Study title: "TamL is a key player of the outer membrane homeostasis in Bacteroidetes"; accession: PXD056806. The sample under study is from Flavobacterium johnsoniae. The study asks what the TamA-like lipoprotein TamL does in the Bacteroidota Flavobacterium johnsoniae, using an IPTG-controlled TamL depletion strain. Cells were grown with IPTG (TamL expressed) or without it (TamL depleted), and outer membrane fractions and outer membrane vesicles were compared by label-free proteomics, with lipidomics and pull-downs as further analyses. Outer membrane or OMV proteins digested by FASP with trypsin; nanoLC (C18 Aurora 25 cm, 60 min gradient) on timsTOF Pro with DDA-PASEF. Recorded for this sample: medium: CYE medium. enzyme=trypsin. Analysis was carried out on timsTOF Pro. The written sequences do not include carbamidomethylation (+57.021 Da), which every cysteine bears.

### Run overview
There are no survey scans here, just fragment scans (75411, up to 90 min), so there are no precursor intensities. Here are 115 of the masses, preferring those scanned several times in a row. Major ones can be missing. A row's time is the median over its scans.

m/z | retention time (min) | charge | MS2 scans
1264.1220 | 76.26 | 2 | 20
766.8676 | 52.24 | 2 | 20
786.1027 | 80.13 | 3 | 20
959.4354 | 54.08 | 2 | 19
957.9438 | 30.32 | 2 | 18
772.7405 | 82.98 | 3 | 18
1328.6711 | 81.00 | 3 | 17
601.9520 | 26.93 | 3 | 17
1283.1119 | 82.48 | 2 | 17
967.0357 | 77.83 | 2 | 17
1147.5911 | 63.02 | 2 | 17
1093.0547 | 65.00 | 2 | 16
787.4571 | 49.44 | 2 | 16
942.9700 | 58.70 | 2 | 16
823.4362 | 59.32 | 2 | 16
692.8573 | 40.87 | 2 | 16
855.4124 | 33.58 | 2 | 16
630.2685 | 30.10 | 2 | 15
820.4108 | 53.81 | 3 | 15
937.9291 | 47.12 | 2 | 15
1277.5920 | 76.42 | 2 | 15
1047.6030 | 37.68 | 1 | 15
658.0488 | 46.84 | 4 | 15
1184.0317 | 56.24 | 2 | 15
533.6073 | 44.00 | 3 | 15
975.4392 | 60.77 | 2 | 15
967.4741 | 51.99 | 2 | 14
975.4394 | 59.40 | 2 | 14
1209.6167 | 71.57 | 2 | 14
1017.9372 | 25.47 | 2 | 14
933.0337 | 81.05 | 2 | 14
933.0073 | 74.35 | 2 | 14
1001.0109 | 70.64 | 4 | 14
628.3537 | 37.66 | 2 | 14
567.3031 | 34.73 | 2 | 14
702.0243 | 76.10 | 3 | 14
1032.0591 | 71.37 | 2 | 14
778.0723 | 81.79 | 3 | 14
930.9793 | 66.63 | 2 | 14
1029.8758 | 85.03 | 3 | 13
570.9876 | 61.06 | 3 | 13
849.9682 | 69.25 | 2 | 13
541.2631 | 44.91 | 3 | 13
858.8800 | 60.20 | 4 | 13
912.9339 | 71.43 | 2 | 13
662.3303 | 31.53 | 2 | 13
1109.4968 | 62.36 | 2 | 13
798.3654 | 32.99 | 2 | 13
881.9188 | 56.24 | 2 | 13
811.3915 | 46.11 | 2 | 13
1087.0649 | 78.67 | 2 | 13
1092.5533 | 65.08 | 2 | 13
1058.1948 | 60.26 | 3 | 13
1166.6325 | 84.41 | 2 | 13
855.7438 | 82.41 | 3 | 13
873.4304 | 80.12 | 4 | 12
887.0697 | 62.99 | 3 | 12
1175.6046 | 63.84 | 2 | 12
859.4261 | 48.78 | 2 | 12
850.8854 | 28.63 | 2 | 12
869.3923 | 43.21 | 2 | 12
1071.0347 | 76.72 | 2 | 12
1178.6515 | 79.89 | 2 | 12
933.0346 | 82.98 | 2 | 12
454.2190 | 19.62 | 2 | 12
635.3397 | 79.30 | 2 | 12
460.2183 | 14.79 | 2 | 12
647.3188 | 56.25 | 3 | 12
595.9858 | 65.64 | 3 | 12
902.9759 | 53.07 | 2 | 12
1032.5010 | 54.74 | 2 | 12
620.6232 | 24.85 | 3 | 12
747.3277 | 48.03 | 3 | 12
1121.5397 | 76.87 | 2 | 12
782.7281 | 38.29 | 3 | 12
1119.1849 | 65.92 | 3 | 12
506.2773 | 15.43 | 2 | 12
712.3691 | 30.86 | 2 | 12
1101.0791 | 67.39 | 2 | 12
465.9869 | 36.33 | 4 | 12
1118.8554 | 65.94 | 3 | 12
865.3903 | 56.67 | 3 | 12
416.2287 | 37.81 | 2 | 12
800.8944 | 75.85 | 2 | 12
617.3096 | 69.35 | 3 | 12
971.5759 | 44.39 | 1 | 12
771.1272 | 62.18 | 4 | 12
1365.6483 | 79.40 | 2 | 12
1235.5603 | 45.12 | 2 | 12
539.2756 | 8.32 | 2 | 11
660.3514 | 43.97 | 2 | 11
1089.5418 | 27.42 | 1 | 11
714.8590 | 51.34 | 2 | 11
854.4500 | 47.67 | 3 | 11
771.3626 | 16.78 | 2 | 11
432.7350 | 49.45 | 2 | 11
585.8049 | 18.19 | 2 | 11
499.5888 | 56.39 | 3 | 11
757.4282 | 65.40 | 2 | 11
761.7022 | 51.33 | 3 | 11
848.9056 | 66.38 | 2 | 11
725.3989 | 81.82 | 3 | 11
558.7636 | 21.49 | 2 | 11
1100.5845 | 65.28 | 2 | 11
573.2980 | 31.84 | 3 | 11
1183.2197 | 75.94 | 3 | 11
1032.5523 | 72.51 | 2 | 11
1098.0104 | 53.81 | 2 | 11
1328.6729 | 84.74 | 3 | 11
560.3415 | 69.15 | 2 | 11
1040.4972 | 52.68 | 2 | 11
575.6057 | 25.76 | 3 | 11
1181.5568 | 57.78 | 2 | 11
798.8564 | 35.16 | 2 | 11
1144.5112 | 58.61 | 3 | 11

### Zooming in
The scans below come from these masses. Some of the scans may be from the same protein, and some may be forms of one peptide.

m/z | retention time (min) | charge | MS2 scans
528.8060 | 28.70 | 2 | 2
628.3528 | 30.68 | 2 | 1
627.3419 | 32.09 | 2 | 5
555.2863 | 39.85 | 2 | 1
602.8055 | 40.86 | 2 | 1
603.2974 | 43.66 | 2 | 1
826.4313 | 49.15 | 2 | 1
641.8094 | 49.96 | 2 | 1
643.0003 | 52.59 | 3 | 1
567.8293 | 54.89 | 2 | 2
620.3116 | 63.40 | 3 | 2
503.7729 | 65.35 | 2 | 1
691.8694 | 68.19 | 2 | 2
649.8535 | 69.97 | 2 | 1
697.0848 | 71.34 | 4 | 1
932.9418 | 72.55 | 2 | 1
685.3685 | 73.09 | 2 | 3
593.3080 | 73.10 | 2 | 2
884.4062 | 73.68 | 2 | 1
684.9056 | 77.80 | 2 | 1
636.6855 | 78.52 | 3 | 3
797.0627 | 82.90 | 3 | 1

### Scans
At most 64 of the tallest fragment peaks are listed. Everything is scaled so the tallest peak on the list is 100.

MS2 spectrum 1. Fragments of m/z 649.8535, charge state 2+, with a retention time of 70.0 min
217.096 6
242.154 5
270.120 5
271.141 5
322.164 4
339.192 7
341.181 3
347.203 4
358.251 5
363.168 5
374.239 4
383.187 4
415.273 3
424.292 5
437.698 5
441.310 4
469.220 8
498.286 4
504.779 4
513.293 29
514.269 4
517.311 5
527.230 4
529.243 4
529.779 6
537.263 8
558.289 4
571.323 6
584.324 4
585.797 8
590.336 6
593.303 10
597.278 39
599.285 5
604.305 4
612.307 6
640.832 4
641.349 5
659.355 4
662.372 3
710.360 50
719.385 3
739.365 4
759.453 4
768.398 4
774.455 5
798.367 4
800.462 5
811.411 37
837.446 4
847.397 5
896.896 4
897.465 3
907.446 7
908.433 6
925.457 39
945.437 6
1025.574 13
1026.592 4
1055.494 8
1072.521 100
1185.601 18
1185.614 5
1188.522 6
Peptide matches:
  IIFNTLQMYR 99%
Source protein: L-proline dehydrogenase (SAMN05444388_11539, A0A1M6TKJ6)
Marked peaks:
1072.52: y8
710.36: y5
925.46: y7
597.28: y4
811.41: y6
593.30: y9 2+
469.22: y3
1055.49: y8-NH3
907.45: y7-H2O
571.32: b5-H2O
908.43: y7-NH3
1185.61: y9
640.83: parent-H2O 2+
374.24: b3

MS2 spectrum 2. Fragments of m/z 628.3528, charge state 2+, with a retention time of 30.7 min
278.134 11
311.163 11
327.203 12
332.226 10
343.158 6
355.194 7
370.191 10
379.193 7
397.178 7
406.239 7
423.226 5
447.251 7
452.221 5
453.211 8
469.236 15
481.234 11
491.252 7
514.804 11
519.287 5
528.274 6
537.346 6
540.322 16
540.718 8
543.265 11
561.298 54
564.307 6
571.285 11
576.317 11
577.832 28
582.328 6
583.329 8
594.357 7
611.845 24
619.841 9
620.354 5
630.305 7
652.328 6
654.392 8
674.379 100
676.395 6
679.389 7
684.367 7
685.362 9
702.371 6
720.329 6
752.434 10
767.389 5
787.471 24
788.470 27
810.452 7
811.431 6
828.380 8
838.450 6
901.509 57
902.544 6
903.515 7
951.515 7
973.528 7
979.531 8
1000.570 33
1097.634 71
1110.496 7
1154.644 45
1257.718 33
Peptide matches:
  TGPVNILNDGKK 99%
Source protein: Hypothetical lipoprotein (Fjoh_4978, A5F9Z8)
Marked peaks:
674.38: y6
1097.63: y10
901.51: y8
561.30: y5
1154.64: y11
1000.57: y9
577.83: y11 2+
787.47: y7
540.32: y10-H2O 2+
469.24: b5
327.20: a4
332.23: y3
619.84: parent-NH3 2+
355.19: b4
447.25: y4
564.31: b6-H2O
343.16: internal LND
582.33: b6
452.22: b5-NH3

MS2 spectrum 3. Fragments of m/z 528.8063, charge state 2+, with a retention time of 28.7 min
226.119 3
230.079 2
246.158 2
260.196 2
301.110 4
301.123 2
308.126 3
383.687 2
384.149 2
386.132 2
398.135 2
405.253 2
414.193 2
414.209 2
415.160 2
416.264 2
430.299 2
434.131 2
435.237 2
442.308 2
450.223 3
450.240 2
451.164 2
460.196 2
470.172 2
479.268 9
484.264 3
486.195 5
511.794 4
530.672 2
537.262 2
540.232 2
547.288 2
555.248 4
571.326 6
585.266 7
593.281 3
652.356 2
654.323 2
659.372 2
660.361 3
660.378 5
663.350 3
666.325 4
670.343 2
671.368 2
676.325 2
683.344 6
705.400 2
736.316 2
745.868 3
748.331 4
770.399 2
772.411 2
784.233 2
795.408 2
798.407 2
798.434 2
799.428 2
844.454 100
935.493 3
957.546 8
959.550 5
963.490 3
Peptide matches:
  VIGQNDAVLK 99%
Source protein: ATPase AAA-2 domain protein (Fjoh_2583, A5FGR7)
Marked peaks:
844.45: y8
479.27: y9 2+
957.55: y9
770.40: y7-NH3
260.20: y2
430.30: y4
414.21: y8-NH3 2+
659.37: y6

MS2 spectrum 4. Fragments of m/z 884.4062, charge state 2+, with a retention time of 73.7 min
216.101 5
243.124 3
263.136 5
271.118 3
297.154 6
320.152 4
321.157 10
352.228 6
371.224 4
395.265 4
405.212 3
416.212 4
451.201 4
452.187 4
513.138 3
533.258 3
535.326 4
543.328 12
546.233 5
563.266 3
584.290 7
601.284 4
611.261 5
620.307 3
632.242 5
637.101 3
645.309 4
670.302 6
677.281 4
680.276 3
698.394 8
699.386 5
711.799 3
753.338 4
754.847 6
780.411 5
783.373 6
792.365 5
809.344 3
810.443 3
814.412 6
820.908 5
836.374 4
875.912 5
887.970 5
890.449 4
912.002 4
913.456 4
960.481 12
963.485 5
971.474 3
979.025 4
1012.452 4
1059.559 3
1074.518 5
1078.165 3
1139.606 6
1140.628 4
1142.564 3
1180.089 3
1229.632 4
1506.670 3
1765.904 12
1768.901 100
Peptide matches:
  VYGMNENFDYFQIK 90%
Source protein: Hypothetical lipoprotein (Fjoh_4978, A5F9Z8)
Marked peaks:
960.48: y7
698.39: y5
1074.52: y8
263.14: b2
451.20: b4
371.22: y3-NH3
753.34: y12 2+
535.33: y4

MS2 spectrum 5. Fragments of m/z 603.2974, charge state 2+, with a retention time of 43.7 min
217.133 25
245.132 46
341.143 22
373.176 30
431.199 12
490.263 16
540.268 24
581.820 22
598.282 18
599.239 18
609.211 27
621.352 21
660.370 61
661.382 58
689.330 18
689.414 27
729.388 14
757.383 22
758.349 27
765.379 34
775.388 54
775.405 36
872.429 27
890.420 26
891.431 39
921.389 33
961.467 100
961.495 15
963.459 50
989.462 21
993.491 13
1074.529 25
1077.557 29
Peptide matches:
  MLADN(+0.98)GITDVR 99%
Source protein: Zinc metallopeptidase (SAMN05444388_11180, A0A1M7EYP1)
Marked peaks:
961.47: y9
660.37: y6
775.39: y7
245.13: b2
890.42: y8
217.13: a2
1074.53: y10
757.38: y7-H2O
490.26: y4
431.20: b4

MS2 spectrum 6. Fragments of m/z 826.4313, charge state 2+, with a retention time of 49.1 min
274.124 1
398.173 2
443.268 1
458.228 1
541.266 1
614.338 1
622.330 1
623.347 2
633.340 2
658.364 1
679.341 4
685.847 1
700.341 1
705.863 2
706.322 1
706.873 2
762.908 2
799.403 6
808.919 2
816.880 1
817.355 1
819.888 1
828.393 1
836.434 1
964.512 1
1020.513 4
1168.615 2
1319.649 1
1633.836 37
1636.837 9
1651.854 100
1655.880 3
Peptide matches:
  QLKDFGQGVGFGTAAR 90%
Source protein: ATPase AAA-2 domain protein (Fjoh_2583, A5FGR7)
Marked peaks:
1651.85: parent
799.40: b7-H2O
1020.51: y11
679.34: y7
705.86: y14 2+
622.33: y6
458.23: y5-NH3
614.34: b5-H2O

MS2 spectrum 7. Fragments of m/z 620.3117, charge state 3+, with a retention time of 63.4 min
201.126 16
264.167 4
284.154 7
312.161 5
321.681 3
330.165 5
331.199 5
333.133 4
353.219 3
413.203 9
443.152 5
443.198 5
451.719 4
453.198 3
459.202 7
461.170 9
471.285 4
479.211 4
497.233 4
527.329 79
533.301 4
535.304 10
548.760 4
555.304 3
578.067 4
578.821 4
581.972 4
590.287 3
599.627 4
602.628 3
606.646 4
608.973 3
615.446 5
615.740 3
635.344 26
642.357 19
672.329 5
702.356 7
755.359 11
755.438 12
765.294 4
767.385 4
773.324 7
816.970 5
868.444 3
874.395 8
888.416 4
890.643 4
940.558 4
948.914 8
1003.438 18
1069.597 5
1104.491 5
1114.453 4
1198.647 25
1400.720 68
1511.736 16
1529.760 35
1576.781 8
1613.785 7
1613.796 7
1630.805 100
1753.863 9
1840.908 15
Peptide matches:
  DLTEMAEEGKLDPVVGR 99%
Source protein: ATPase AAA-2 domain protein (Fjoh_2583, A5FGR7)
Marked peaks:
1630.81: y15
527.33: y5
1400.72: y13
1529.76: y14
635.34: y12 2+
1198.65: y11
642.36: y6
1511.74: y14-H2O
201.13: a2
755.44: y7
535.30: y10 2+
461.17: internal EMAE
1613.79: y15-NH3
459.20: b4
1069.60: y10
330.17: b3
1104.49: b10
312.16: b3-H2O
581.97: y16 3+
940.56: y9
264.17: y5 2+
321.68: y6 2+
353.22: internal PVVG

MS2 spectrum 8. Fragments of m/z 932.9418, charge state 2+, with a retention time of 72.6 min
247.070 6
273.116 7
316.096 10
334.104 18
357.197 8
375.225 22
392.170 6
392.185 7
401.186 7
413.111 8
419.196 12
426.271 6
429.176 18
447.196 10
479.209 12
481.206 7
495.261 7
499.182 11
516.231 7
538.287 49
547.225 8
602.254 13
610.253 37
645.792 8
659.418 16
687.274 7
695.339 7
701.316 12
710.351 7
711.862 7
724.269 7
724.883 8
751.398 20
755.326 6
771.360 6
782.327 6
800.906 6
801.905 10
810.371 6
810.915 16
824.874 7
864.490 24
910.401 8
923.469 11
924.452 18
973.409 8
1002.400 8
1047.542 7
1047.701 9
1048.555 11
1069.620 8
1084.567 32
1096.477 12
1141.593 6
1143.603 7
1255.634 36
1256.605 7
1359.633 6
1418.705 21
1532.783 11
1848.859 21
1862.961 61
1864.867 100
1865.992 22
Peptide matches:
  MDSLYNGGYINVYDIK 99%
Source protein: Uncharacterized protein (Fjoh_4371, A5FBP5)
Marked peaks:
538.29: y4
610.25: b5
1255.63: y11
1084.57: y9
864.49: y7
375.23: y3
1418.71: y12
751.40: y6
334.10: b3
429.18: b4-H2O
1096.48: b10-H2O
419.20: a4
447.20: b4
316.10: b3-H2O
1141.59: y10
247.07: b2
800.91: y14-H2O 2+

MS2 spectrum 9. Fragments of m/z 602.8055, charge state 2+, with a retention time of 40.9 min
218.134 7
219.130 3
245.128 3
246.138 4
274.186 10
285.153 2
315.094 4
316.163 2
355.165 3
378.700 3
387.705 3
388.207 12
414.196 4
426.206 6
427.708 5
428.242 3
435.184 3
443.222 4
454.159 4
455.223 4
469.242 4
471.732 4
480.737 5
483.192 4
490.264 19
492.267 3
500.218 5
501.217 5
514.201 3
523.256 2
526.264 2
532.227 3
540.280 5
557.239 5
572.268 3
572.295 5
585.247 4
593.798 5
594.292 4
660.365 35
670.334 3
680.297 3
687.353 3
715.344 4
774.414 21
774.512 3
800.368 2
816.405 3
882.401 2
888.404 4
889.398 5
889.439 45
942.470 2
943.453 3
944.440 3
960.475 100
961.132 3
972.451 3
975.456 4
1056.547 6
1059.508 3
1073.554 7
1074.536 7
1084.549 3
Compared with scan 5, this peptide measures about 0.98 Da lighter. The peaks in common include that scan's b2, y4 and y6. Shifted by that mass: scan 5's y7 to 774.41, y8 to 889.44, y9 to 960.48, y10 to 1073.55.
Peptide matches:
  MLADNGITDVR 99%
Source protein: Zinc metallopeptidase (SAMN05444388_11180, A0A1M7EYP1)
Marked peaks:
960.48: y9
889.44: y8
660.37: y6
774.41: y7
490.26: y4
274.19: y2
1073.55: y10
1056.55: y10-NH3
480.74: y9 2+
593.80: parent-H2O 2+
594.29: parent-NH3 2+
414.20: internal LADN
715.34: b7
471.73: y9-H2O 2+
943.45: y9-NH3
245.13: b2
378.70: y7-H2O 2+
387.71: y7 2+
816.41: b8
316.16: b3
285.15: internal NGI
942.47: y9-H2O

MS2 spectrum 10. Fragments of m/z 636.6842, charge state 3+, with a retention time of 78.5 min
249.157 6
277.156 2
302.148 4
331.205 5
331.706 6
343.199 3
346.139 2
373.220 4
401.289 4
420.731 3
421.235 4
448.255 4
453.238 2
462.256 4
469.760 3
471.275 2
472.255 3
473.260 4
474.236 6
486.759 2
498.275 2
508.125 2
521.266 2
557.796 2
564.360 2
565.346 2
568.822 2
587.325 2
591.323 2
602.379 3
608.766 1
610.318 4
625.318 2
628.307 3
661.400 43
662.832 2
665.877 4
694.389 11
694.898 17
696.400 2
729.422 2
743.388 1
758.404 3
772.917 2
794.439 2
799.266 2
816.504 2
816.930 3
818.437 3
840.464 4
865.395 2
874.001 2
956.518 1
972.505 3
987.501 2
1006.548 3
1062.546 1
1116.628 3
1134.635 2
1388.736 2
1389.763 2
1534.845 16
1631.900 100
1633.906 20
Peptide matches:
  YLPFGPVKDVMPYLIR 99%
Source protein: L-proline dehydrogenase (SAMN05444388_11539, A0A1M6TKJ6)
Marked peaks:
1631.90: y14
661.40: y5
1534.85: y13
694.39: y12 2+
474.24: internal KDVM
249.16: a2
331.21: y5 2+
665.88: y11 2+
302.15: internal PFG
401.29: y3
1116.63: b10
343.20: internal VKD
1006.55: y8
1134.64: y9
498.28: internal PFGPV
521.27: b4
277.16: b2
564.36: y4

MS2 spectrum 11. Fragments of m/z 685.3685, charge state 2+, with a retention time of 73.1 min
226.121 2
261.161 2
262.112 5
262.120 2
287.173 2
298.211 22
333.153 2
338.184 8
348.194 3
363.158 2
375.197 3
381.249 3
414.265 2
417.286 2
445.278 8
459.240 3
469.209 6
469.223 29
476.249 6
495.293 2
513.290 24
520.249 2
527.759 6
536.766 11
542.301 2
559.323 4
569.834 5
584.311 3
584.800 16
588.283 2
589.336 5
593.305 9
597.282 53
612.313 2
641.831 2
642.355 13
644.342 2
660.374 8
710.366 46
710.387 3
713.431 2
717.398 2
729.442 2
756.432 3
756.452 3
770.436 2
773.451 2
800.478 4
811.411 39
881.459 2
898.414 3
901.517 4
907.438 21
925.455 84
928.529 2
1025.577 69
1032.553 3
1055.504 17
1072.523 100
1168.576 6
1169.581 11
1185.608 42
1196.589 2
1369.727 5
Against scan 1, this peptide measures about 71.03 Da heavier. Recurring here: that scan's y3, y4, y5, y6, y7, y8, y9 and y9 2+. Moved by the same mass: that scan's b3 to 445.28 (b4 here).
Peptide matches:
  AIIFNTLQMYR 99%
Source protein: L-proline dehydrogenase (SAMN05444388_11539, A0A1M6TKJ6)
Marked peaks:
1072.52: y8
925.46: y7
597.28: y4
710.37: y5
1185.61: y9
811.41: y6
469.22: y3
298.21: b3
907.44: y7-H2O
1055.50: y8-NH3
584.80: y9-NH3 2+
642.36: b6-H2O
536.77: y8 2+
593.31: y9 2+
445.28: b4
660.37: b6
338.18: y2
476.25: internal IFNT
527.76: y8-H2O 2+
1168.58: y9-NH3
1369.73: parent
901.52: b8
559.32: b5
756.43: b7-NH3
1032.55: b9
584.31: y9-H2O 2+
261.16: internal IF
542.30: b5-NH3
262.12: internal FN
773.45: b7
417.29: a4

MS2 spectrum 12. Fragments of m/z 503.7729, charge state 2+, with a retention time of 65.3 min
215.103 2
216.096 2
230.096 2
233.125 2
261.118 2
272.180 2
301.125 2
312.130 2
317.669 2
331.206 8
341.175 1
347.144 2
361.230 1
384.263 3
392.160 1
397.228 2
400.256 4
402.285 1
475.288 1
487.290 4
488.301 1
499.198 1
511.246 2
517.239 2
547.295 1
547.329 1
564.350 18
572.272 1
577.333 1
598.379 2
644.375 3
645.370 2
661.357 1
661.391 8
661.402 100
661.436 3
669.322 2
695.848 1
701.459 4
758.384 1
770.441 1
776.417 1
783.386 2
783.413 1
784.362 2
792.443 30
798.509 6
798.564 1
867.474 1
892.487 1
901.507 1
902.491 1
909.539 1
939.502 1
Against scan 10, the neutral mass is about 901.50 Da lighter. Shared peaks include that scan's y4, y5 and y5 2+.
Peptide matches:
  DVMPYLIR 90%
Source protein: L-proline dehydrogenase (SAMN05444388_11539, A0A1M6TKJ6)
Marked peaks:
661.40: y5
792.44: y6
564.35: y4
331.21: y5 2+
487.29: internal PYLI
384.26: y3-NH3
644.38: y5-NH3
215.10: b2
392.16: internal MPY
547.33: y4-NH3

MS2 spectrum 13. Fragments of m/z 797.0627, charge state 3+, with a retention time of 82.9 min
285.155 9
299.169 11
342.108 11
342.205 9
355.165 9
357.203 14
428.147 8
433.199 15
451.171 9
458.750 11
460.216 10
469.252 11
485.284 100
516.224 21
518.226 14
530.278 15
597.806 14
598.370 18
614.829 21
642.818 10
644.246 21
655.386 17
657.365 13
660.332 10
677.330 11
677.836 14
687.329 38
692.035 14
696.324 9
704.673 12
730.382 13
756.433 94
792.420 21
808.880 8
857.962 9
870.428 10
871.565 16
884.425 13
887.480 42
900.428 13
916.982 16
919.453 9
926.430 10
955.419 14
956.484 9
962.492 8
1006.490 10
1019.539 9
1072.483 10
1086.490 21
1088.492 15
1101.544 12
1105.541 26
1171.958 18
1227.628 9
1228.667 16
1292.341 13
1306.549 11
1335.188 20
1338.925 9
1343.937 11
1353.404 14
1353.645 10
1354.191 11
Peptide matches:
  IEVTEDNVADVVSMMTGIPVNR 90%
Source protein: ATPase AAA-2 domain protein (Fjoh_2583, A5FGR7)
Marked peaks:
485.28: y4
756.43: y7
887.48: y8
687.33: b6
1105.54: y10
1086.49: b10
598.37: y5
655.39: y6
900.43: b8
1353.65: b13-H2O
342.21: b3
285.16: internal NVA
451.17: internal SMMT

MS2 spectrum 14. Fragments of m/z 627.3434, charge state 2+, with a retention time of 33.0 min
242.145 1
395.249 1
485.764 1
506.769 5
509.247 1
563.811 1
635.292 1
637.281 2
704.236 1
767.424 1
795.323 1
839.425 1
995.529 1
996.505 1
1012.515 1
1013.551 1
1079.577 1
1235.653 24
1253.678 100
Peptide matches: none found

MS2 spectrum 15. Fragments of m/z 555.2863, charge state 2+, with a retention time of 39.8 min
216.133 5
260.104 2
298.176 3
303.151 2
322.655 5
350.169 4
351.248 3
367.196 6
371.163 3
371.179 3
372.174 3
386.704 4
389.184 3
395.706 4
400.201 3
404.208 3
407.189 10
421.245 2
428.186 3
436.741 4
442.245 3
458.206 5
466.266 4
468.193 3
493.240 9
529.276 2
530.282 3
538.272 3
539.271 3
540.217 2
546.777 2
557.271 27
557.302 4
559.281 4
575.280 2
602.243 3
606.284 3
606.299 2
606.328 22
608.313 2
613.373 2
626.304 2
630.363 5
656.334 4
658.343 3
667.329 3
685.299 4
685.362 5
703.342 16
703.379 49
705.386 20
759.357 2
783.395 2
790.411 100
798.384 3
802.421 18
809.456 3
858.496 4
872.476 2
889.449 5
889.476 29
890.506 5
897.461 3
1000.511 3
Peptide matches:
  GYVSPICVSK 99%
Source protein: L-proline dehydrogenase (SAMN05444388_11539, A0A1M6TKJ6)
Marked peaks:
790.41: y7
703.38: y6
889.48: y8
557.27: internal PICVS
606.33: y5
407.19: b4
493.24: y4
458.21: internal SPIC
216.13: y2-H2O
685.36: y6-H2O
386.70: y7-H2O 2+
395.71: y7 2+
350.17: internal YVS
298.18: internal SPI
389.18: b4-H2O
260.10: internal CV
759.36: b7-H2O
546.78: parent-NH3 2+

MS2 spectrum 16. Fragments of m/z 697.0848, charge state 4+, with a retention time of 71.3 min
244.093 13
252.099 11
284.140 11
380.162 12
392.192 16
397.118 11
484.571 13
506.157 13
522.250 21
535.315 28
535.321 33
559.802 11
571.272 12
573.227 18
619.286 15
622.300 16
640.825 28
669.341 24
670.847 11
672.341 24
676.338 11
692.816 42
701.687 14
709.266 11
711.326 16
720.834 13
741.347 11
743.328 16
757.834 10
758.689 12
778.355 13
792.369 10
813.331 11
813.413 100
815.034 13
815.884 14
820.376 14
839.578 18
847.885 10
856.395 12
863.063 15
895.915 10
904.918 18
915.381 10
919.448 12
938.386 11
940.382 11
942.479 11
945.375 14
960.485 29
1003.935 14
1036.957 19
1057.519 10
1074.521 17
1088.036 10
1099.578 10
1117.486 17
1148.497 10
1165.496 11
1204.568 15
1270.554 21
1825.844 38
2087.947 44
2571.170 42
Against scan 4, this peptide measures about 1017.51 Da heavier. Recurring here: that scan's y4, y7 and y8.
Peptide matches:
  VVFDKGEDKVYGMNENFDYFQIK 90%
Source protein: Hypothetical lipoprotein (Fjoh_4978, A5F9Z8)
Marked peaks:
813.41: y6
2087.95: b18
692.82: parent-NH3 4+
1825.84: b16
535.32: y4
960.49: y7
640.83: b11 2+
669.34: b12 2+
904.92: b16-NH3 2+
1117.49: b19-NH3 2+
1074.52: y8
863.06: y21 3+
244.09: internal NE
856.40: b15 2+
571.27: b15 3+
942.48: y7-H2O
847.89: b15-NH3 2+
1057.52: y8-NH3
1099.58: b10-H2O

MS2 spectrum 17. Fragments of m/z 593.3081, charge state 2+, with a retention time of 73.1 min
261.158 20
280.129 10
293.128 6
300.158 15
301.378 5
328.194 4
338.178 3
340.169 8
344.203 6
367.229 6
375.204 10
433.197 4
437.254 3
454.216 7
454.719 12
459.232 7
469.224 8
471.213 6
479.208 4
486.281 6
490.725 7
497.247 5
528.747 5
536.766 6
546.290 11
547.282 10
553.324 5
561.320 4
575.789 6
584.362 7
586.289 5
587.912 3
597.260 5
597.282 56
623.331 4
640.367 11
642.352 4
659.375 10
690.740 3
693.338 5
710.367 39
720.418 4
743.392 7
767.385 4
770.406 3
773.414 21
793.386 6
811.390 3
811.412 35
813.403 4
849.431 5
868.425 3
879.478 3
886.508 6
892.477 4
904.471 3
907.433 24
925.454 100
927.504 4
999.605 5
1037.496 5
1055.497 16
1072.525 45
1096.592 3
Compared with scan 1, this peptide measures about 113.09 Da lighter. Recurring here: scan 1's y3, y4, y5, y6, y7 and y8. Moved by the same mass, divided by the ion's charge: that scan's y9 2+ to 536.77 (y8 2+ here).
Peptide matches:
  IFNTLQMYR 99%
Source protein: L-proline dehydrogenase (SAMN05444388_11539, A0A1M6TKJ6)
Marked peaks:
925.45: y7
597.28: y4
1072.53: y8
710.37: y5
811.41: y6
261.16: b2
1055.50: y8-NH3
454.72: y7-NH3 2+
375.20: b3
469.22: y3
536.77: y8 2+
693.34: y5-NH3

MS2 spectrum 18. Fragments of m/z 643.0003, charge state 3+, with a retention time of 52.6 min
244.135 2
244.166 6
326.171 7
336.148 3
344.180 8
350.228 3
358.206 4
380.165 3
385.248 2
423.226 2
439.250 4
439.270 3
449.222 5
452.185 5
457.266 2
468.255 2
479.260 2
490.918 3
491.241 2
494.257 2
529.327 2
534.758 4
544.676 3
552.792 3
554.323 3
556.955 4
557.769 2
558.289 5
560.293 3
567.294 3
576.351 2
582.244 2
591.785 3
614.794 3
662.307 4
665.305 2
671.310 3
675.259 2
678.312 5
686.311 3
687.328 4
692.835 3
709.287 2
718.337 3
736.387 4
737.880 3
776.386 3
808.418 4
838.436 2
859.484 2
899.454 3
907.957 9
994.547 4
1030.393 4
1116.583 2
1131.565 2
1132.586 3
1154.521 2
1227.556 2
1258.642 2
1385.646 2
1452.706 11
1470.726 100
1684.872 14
Peptide matches:
  LETIPNAGHWLHAENPK 99%
Source protein: Pimeloyl-ACP methyl ester carboxylesterase (SAMN05444388_101213, A0A1M5G1D8)
Marked peaks:
1470.73: y13
1684.87: y15
1452.71: y13-H2O
344.18: b3
326.17: b3-H2O
244.17: y2
558.29: y5
678.31: y6-NH3
439.25: b4-H2O
808.42: y7
358.21: y3
687.33: y12 2+
380.17: internal NAGH
560.29: b10 2+
776.39: b14-H2O 2+
554.32: b5
1131.57: y9
457.27: b4
557.77: y9-NH3 2+

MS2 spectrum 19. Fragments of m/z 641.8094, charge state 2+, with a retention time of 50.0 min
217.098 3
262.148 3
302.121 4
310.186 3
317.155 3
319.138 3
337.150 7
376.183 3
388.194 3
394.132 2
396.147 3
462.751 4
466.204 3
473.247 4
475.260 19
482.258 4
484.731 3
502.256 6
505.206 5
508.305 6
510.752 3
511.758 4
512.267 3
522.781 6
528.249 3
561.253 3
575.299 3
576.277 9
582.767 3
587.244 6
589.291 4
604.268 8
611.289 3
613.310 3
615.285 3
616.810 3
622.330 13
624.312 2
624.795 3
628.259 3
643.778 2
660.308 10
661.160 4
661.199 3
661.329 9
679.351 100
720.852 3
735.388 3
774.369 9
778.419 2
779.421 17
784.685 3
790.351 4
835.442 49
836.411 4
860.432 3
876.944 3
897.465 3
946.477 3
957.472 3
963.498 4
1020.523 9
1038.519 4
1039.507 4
Against scan 6, this peptide measures about 369.24 Da lighter. Recurring here: scan 6's y6, y7 and y11.
Peptide matches:
  DFGQGVGFGTAAR 99%
Source protein: ATPase AAA-2 domain protein (Fjoh_2583, A5FGR7)
Marked peaks:
679.35: y7
835.44: y9
475.26: y5
622.33: y6
1020.52: y11
576.28: a6
604.27: b6
587.24: b6-NH3
502.26: y11-NH3 2+
505.21: b5
482.26: y10 2+
473.25: y10-H2O 2+
790.35: b8-H2O
963.50: y10
946.48: y10-NH3
575.30: y12-H2O 2+
778.42: y8

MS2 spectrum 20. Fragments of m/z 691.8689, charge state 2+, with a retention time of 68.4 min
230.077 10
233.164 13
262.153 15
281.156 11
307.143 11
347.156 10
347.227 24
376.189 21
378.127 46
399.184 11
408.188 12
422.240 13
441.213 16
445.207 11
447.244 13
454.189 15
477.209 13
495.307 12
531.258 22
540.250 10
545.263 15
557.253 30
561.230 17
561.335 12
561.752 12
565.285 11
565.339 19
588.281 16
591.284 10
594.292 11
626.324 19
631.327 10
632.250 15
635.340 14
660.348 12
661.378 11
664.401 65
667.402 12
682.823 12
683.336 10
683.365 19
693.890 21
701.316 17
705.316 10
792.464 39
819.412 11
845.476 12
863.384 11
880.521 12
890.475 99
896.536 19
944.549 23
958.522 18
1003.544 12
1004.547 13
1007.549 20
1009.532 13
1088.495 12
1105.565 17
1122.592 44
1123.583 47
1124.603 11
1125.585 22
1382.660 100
Peptide matches:
  IFDNTQVAFSLK 99%
Source protein: L-proline dehydrogenase (SAMN05444388_11539, A0A1M6TKJ6)
Marked peaks:
664.40: y6
1122.59: y10
792.46: y7
347.23: y3
376.19: b3
1007.55: y9
565.34: y5
683.37: parent-NH3 2+
626.32: y11-H2O 2+
1105.57: y10-NH3
701.32: b6-H2O
635.34: y11 2+
233.16: a2
591.28: b5

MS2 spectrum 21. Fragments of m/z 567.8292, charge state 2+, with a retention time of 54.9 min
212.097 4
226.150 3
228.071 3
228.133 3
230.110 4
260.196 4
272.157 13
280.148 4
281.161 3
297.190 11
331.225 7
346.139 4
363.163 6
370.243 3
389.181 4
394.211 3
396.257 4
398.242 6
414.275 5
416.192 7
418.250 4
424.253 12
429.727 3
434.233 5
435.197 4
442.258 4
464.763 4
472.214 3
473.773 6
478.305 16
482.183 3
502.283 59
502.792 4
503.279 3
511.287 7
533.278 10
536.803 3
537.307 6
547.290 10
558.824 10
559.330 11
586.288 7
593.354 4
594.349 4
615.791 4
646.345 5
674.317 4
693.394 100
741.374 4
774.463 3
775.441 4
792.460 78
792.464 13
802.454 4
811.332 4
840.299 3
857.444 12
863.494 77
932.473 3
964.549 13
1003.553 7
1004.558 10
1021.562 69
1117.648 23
Peptide matches:
  IGTAVTNFAIK 99%
Source protein: L-proline dehydrogenase (SAMN05444388_11539, A0A1M6TKJ6)
Marked peaks:
693.39: y6
792.46: y7
863.49: y8
1021.56: y10
502.28: y10-H2O 2+
478.31: y4
964.55: y9
272.16: b3
424.25: b5-H2O
857.44: b9-H2O
559.33: parent-H2O 2+ isotope
1004.56: y10-NH3
558.82: parent-H2O 2+
1003.55: y10-H2O
511.29: y10 2+
363.16: internal TNF
473.77: y9-H2O 2+
775.44: y7-NH3
230.11: internal GTA
442.26: b5
260.20: y2
774.46: y7-H2O

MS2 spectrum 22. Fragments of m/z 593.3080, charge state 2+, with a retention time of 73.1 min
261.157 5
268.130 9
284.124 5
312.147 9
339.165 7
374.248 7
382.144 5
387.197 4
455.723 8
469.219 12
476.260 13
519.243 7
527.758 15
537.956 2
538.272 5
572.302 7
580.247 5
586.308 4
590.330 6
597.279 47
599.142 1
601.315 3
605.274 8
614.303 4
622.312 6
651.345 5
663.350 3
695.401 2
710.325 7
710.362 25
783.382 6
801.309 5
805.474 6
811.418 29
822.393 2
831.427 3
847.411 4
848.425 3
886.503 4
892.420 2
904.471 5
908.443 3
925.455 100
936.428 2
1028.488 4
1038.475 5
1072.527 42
Same precursor as scan 17 and at about the same time. Recurring here: that scan's b2, y3, y4, y5, y6, y7 and y8.
Peptide matches:
  IFNTLQMYR 99%
Source protein: L-proline dehydrogenase (SAMN05444388_11539, A0A1M6TKJ6)
Marked peaks:
925.46: y7
597.28: y4
1072.53: y8
811.42: y6
710.36: y5
527.76: y8-H2O 2+
469.22: y3
572.30: b5-NH3
261.16: b2
580.25: y4-NH3
908.44: y7-NH3
848.43: b7

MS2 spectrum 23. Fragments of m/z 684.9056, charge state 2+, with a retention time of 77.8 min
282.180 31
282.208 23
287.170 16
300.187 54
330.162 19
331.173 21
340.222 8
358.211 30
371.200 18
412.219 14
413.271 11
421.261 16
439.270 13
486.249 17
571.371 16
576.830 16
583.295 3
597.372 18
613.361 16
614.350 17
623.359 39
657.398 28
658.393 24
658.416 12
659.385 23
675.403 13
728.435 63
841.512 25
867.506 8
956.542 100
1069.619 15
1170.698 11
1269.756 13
Peptide matches:
  VVTLDLASLVAGT(-18.01)K 85%
Source protein: ATPase AAA-2 domain protein (Fjoh_2583, A5FGR7)
Marked peaks:
956.54: y10
728.44: y8
300.19: b3
282.18: b3-H2O
358.21: y4
657.40: y7
841.51: y9
287.17: y3
421.26: y9 2+
576.83: y12-H2O 2+
1069.62: y11
439.27: y5-H2O
1269.76: y13
413.27: b4

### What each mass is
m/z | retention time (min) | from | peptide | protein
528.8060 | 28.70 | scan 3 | VIGQNDAVLK | ATPase AAA-2 domain protein (A5FGR7)
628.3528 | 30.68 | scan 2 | TGPVNILNDGKK | Hypothetical lipoprotein (A5F9Z8)
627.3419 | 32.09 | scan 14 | unknown | -
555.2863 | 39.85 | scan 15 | GYVSPICVSK | L-proline dehydrogenase (A0A1M6TKJ6)
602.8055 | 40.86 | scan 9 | MLADNGITDVR | Zinc metallopeptidase (A0A1M7EYP1)
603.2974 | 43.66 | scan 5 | MLADN(+0.98)GITDVR | Zinc metallopeptidase (A0A1M7EYP1)
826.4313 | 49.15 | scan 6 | QLKDFGQGVGFGTAAR | ATPase AAA-2 domain protein (A5FGR7)
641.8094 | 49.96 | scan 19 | DFGQGVGFGTAAR | ATPase AAA-2 domain protein (A5FGR7)
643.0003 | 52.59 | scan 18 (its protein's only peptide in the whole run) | LETIPNAGHWLHAENPK | Pimeloyl-ACP methyl ester carboxylesterase (A0A1M5G1D8) (rests on one peptide)
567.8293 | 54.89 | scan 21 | IGTAVTNFAIK | L-proline dehydrogenase (A0A1M6TKJ6)
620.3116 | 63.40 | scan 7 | DLTEMAEEGKLDPVVGR | ATPase AAA-2 domain protein (A5FGR7)
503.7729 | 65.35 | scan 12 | DVMPYLIR | L-proline dehydrogenase (A0A1M6TKJ6)
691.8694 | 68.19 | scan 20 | IFDNTQVAFSLK | L-proline dehydrogenase (A0A1M6TKJ6)
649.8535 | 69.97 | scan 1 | IIFNTLQMYR | L-proline dehydrogenase (A0A1M6TKJ6)
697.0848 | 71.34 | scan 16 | VVFDKGEDKVYGMNENFDYFQIK | Hypothetical lipoprotein (A5F9Z8)
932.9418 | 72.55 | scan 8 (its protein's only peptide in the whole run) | MDSLYNGGYINVYDIK | Uncharacterized protein (A5FBP5) (rests on one peptide)
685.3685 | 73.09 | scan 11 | AIIFNTLQMYR | L-proline dehydrogenase (A0A1M6TKJ6)
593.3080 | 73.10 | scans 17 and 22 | IFNTLQMYR | L-proline dehydrogenase (A0A1M6TKJ6)
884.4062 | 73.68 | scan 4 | VYGMNENFDYFQIK | Hypothetical lipoprotein (A5F9Z8)
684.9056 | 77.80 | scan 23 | VVTLDLASLVAGT(-18.01)K | ATPase AAA-2 domain protein (A5FGR7)
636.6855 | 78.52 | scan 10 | YLPFGPVKDVMPYLIR | L-proline dehydrogenase (A0A1M6TKJ6)
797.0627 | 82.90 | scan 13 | IEVTEDNVADVVSMMTGIPVNR | ATPase AAA-2 domain protein (A5FGR7)

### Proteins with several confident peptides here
- Scans 1, 10, 11, 12, 15, 17, 20, 21 and 22: 8 peptides of L-proline dehydrogenase (SAMN05444388_11539, A0A1M6TKJ6). These scans cover residues 4-15, 38-48, 206-216, 258-267 and 345-360 of its 389 residues.
- Scans 2, 4 and 16: 3 peptides of Hypothetical lipoprotein (Fjoh_4978, A5F9Z8). These scans cover residues 38-60 and 133-144 of its 146 residues.
- Scans 3, 6, 7, 13, 19 and 23: 6 peptides of ATPase AAA-2 domain protein (Fjoh_2583, A5FGR7). These scans cover residues 199-215, 269-282, 499-520, 540-549 and 694-709 of its 848 residues.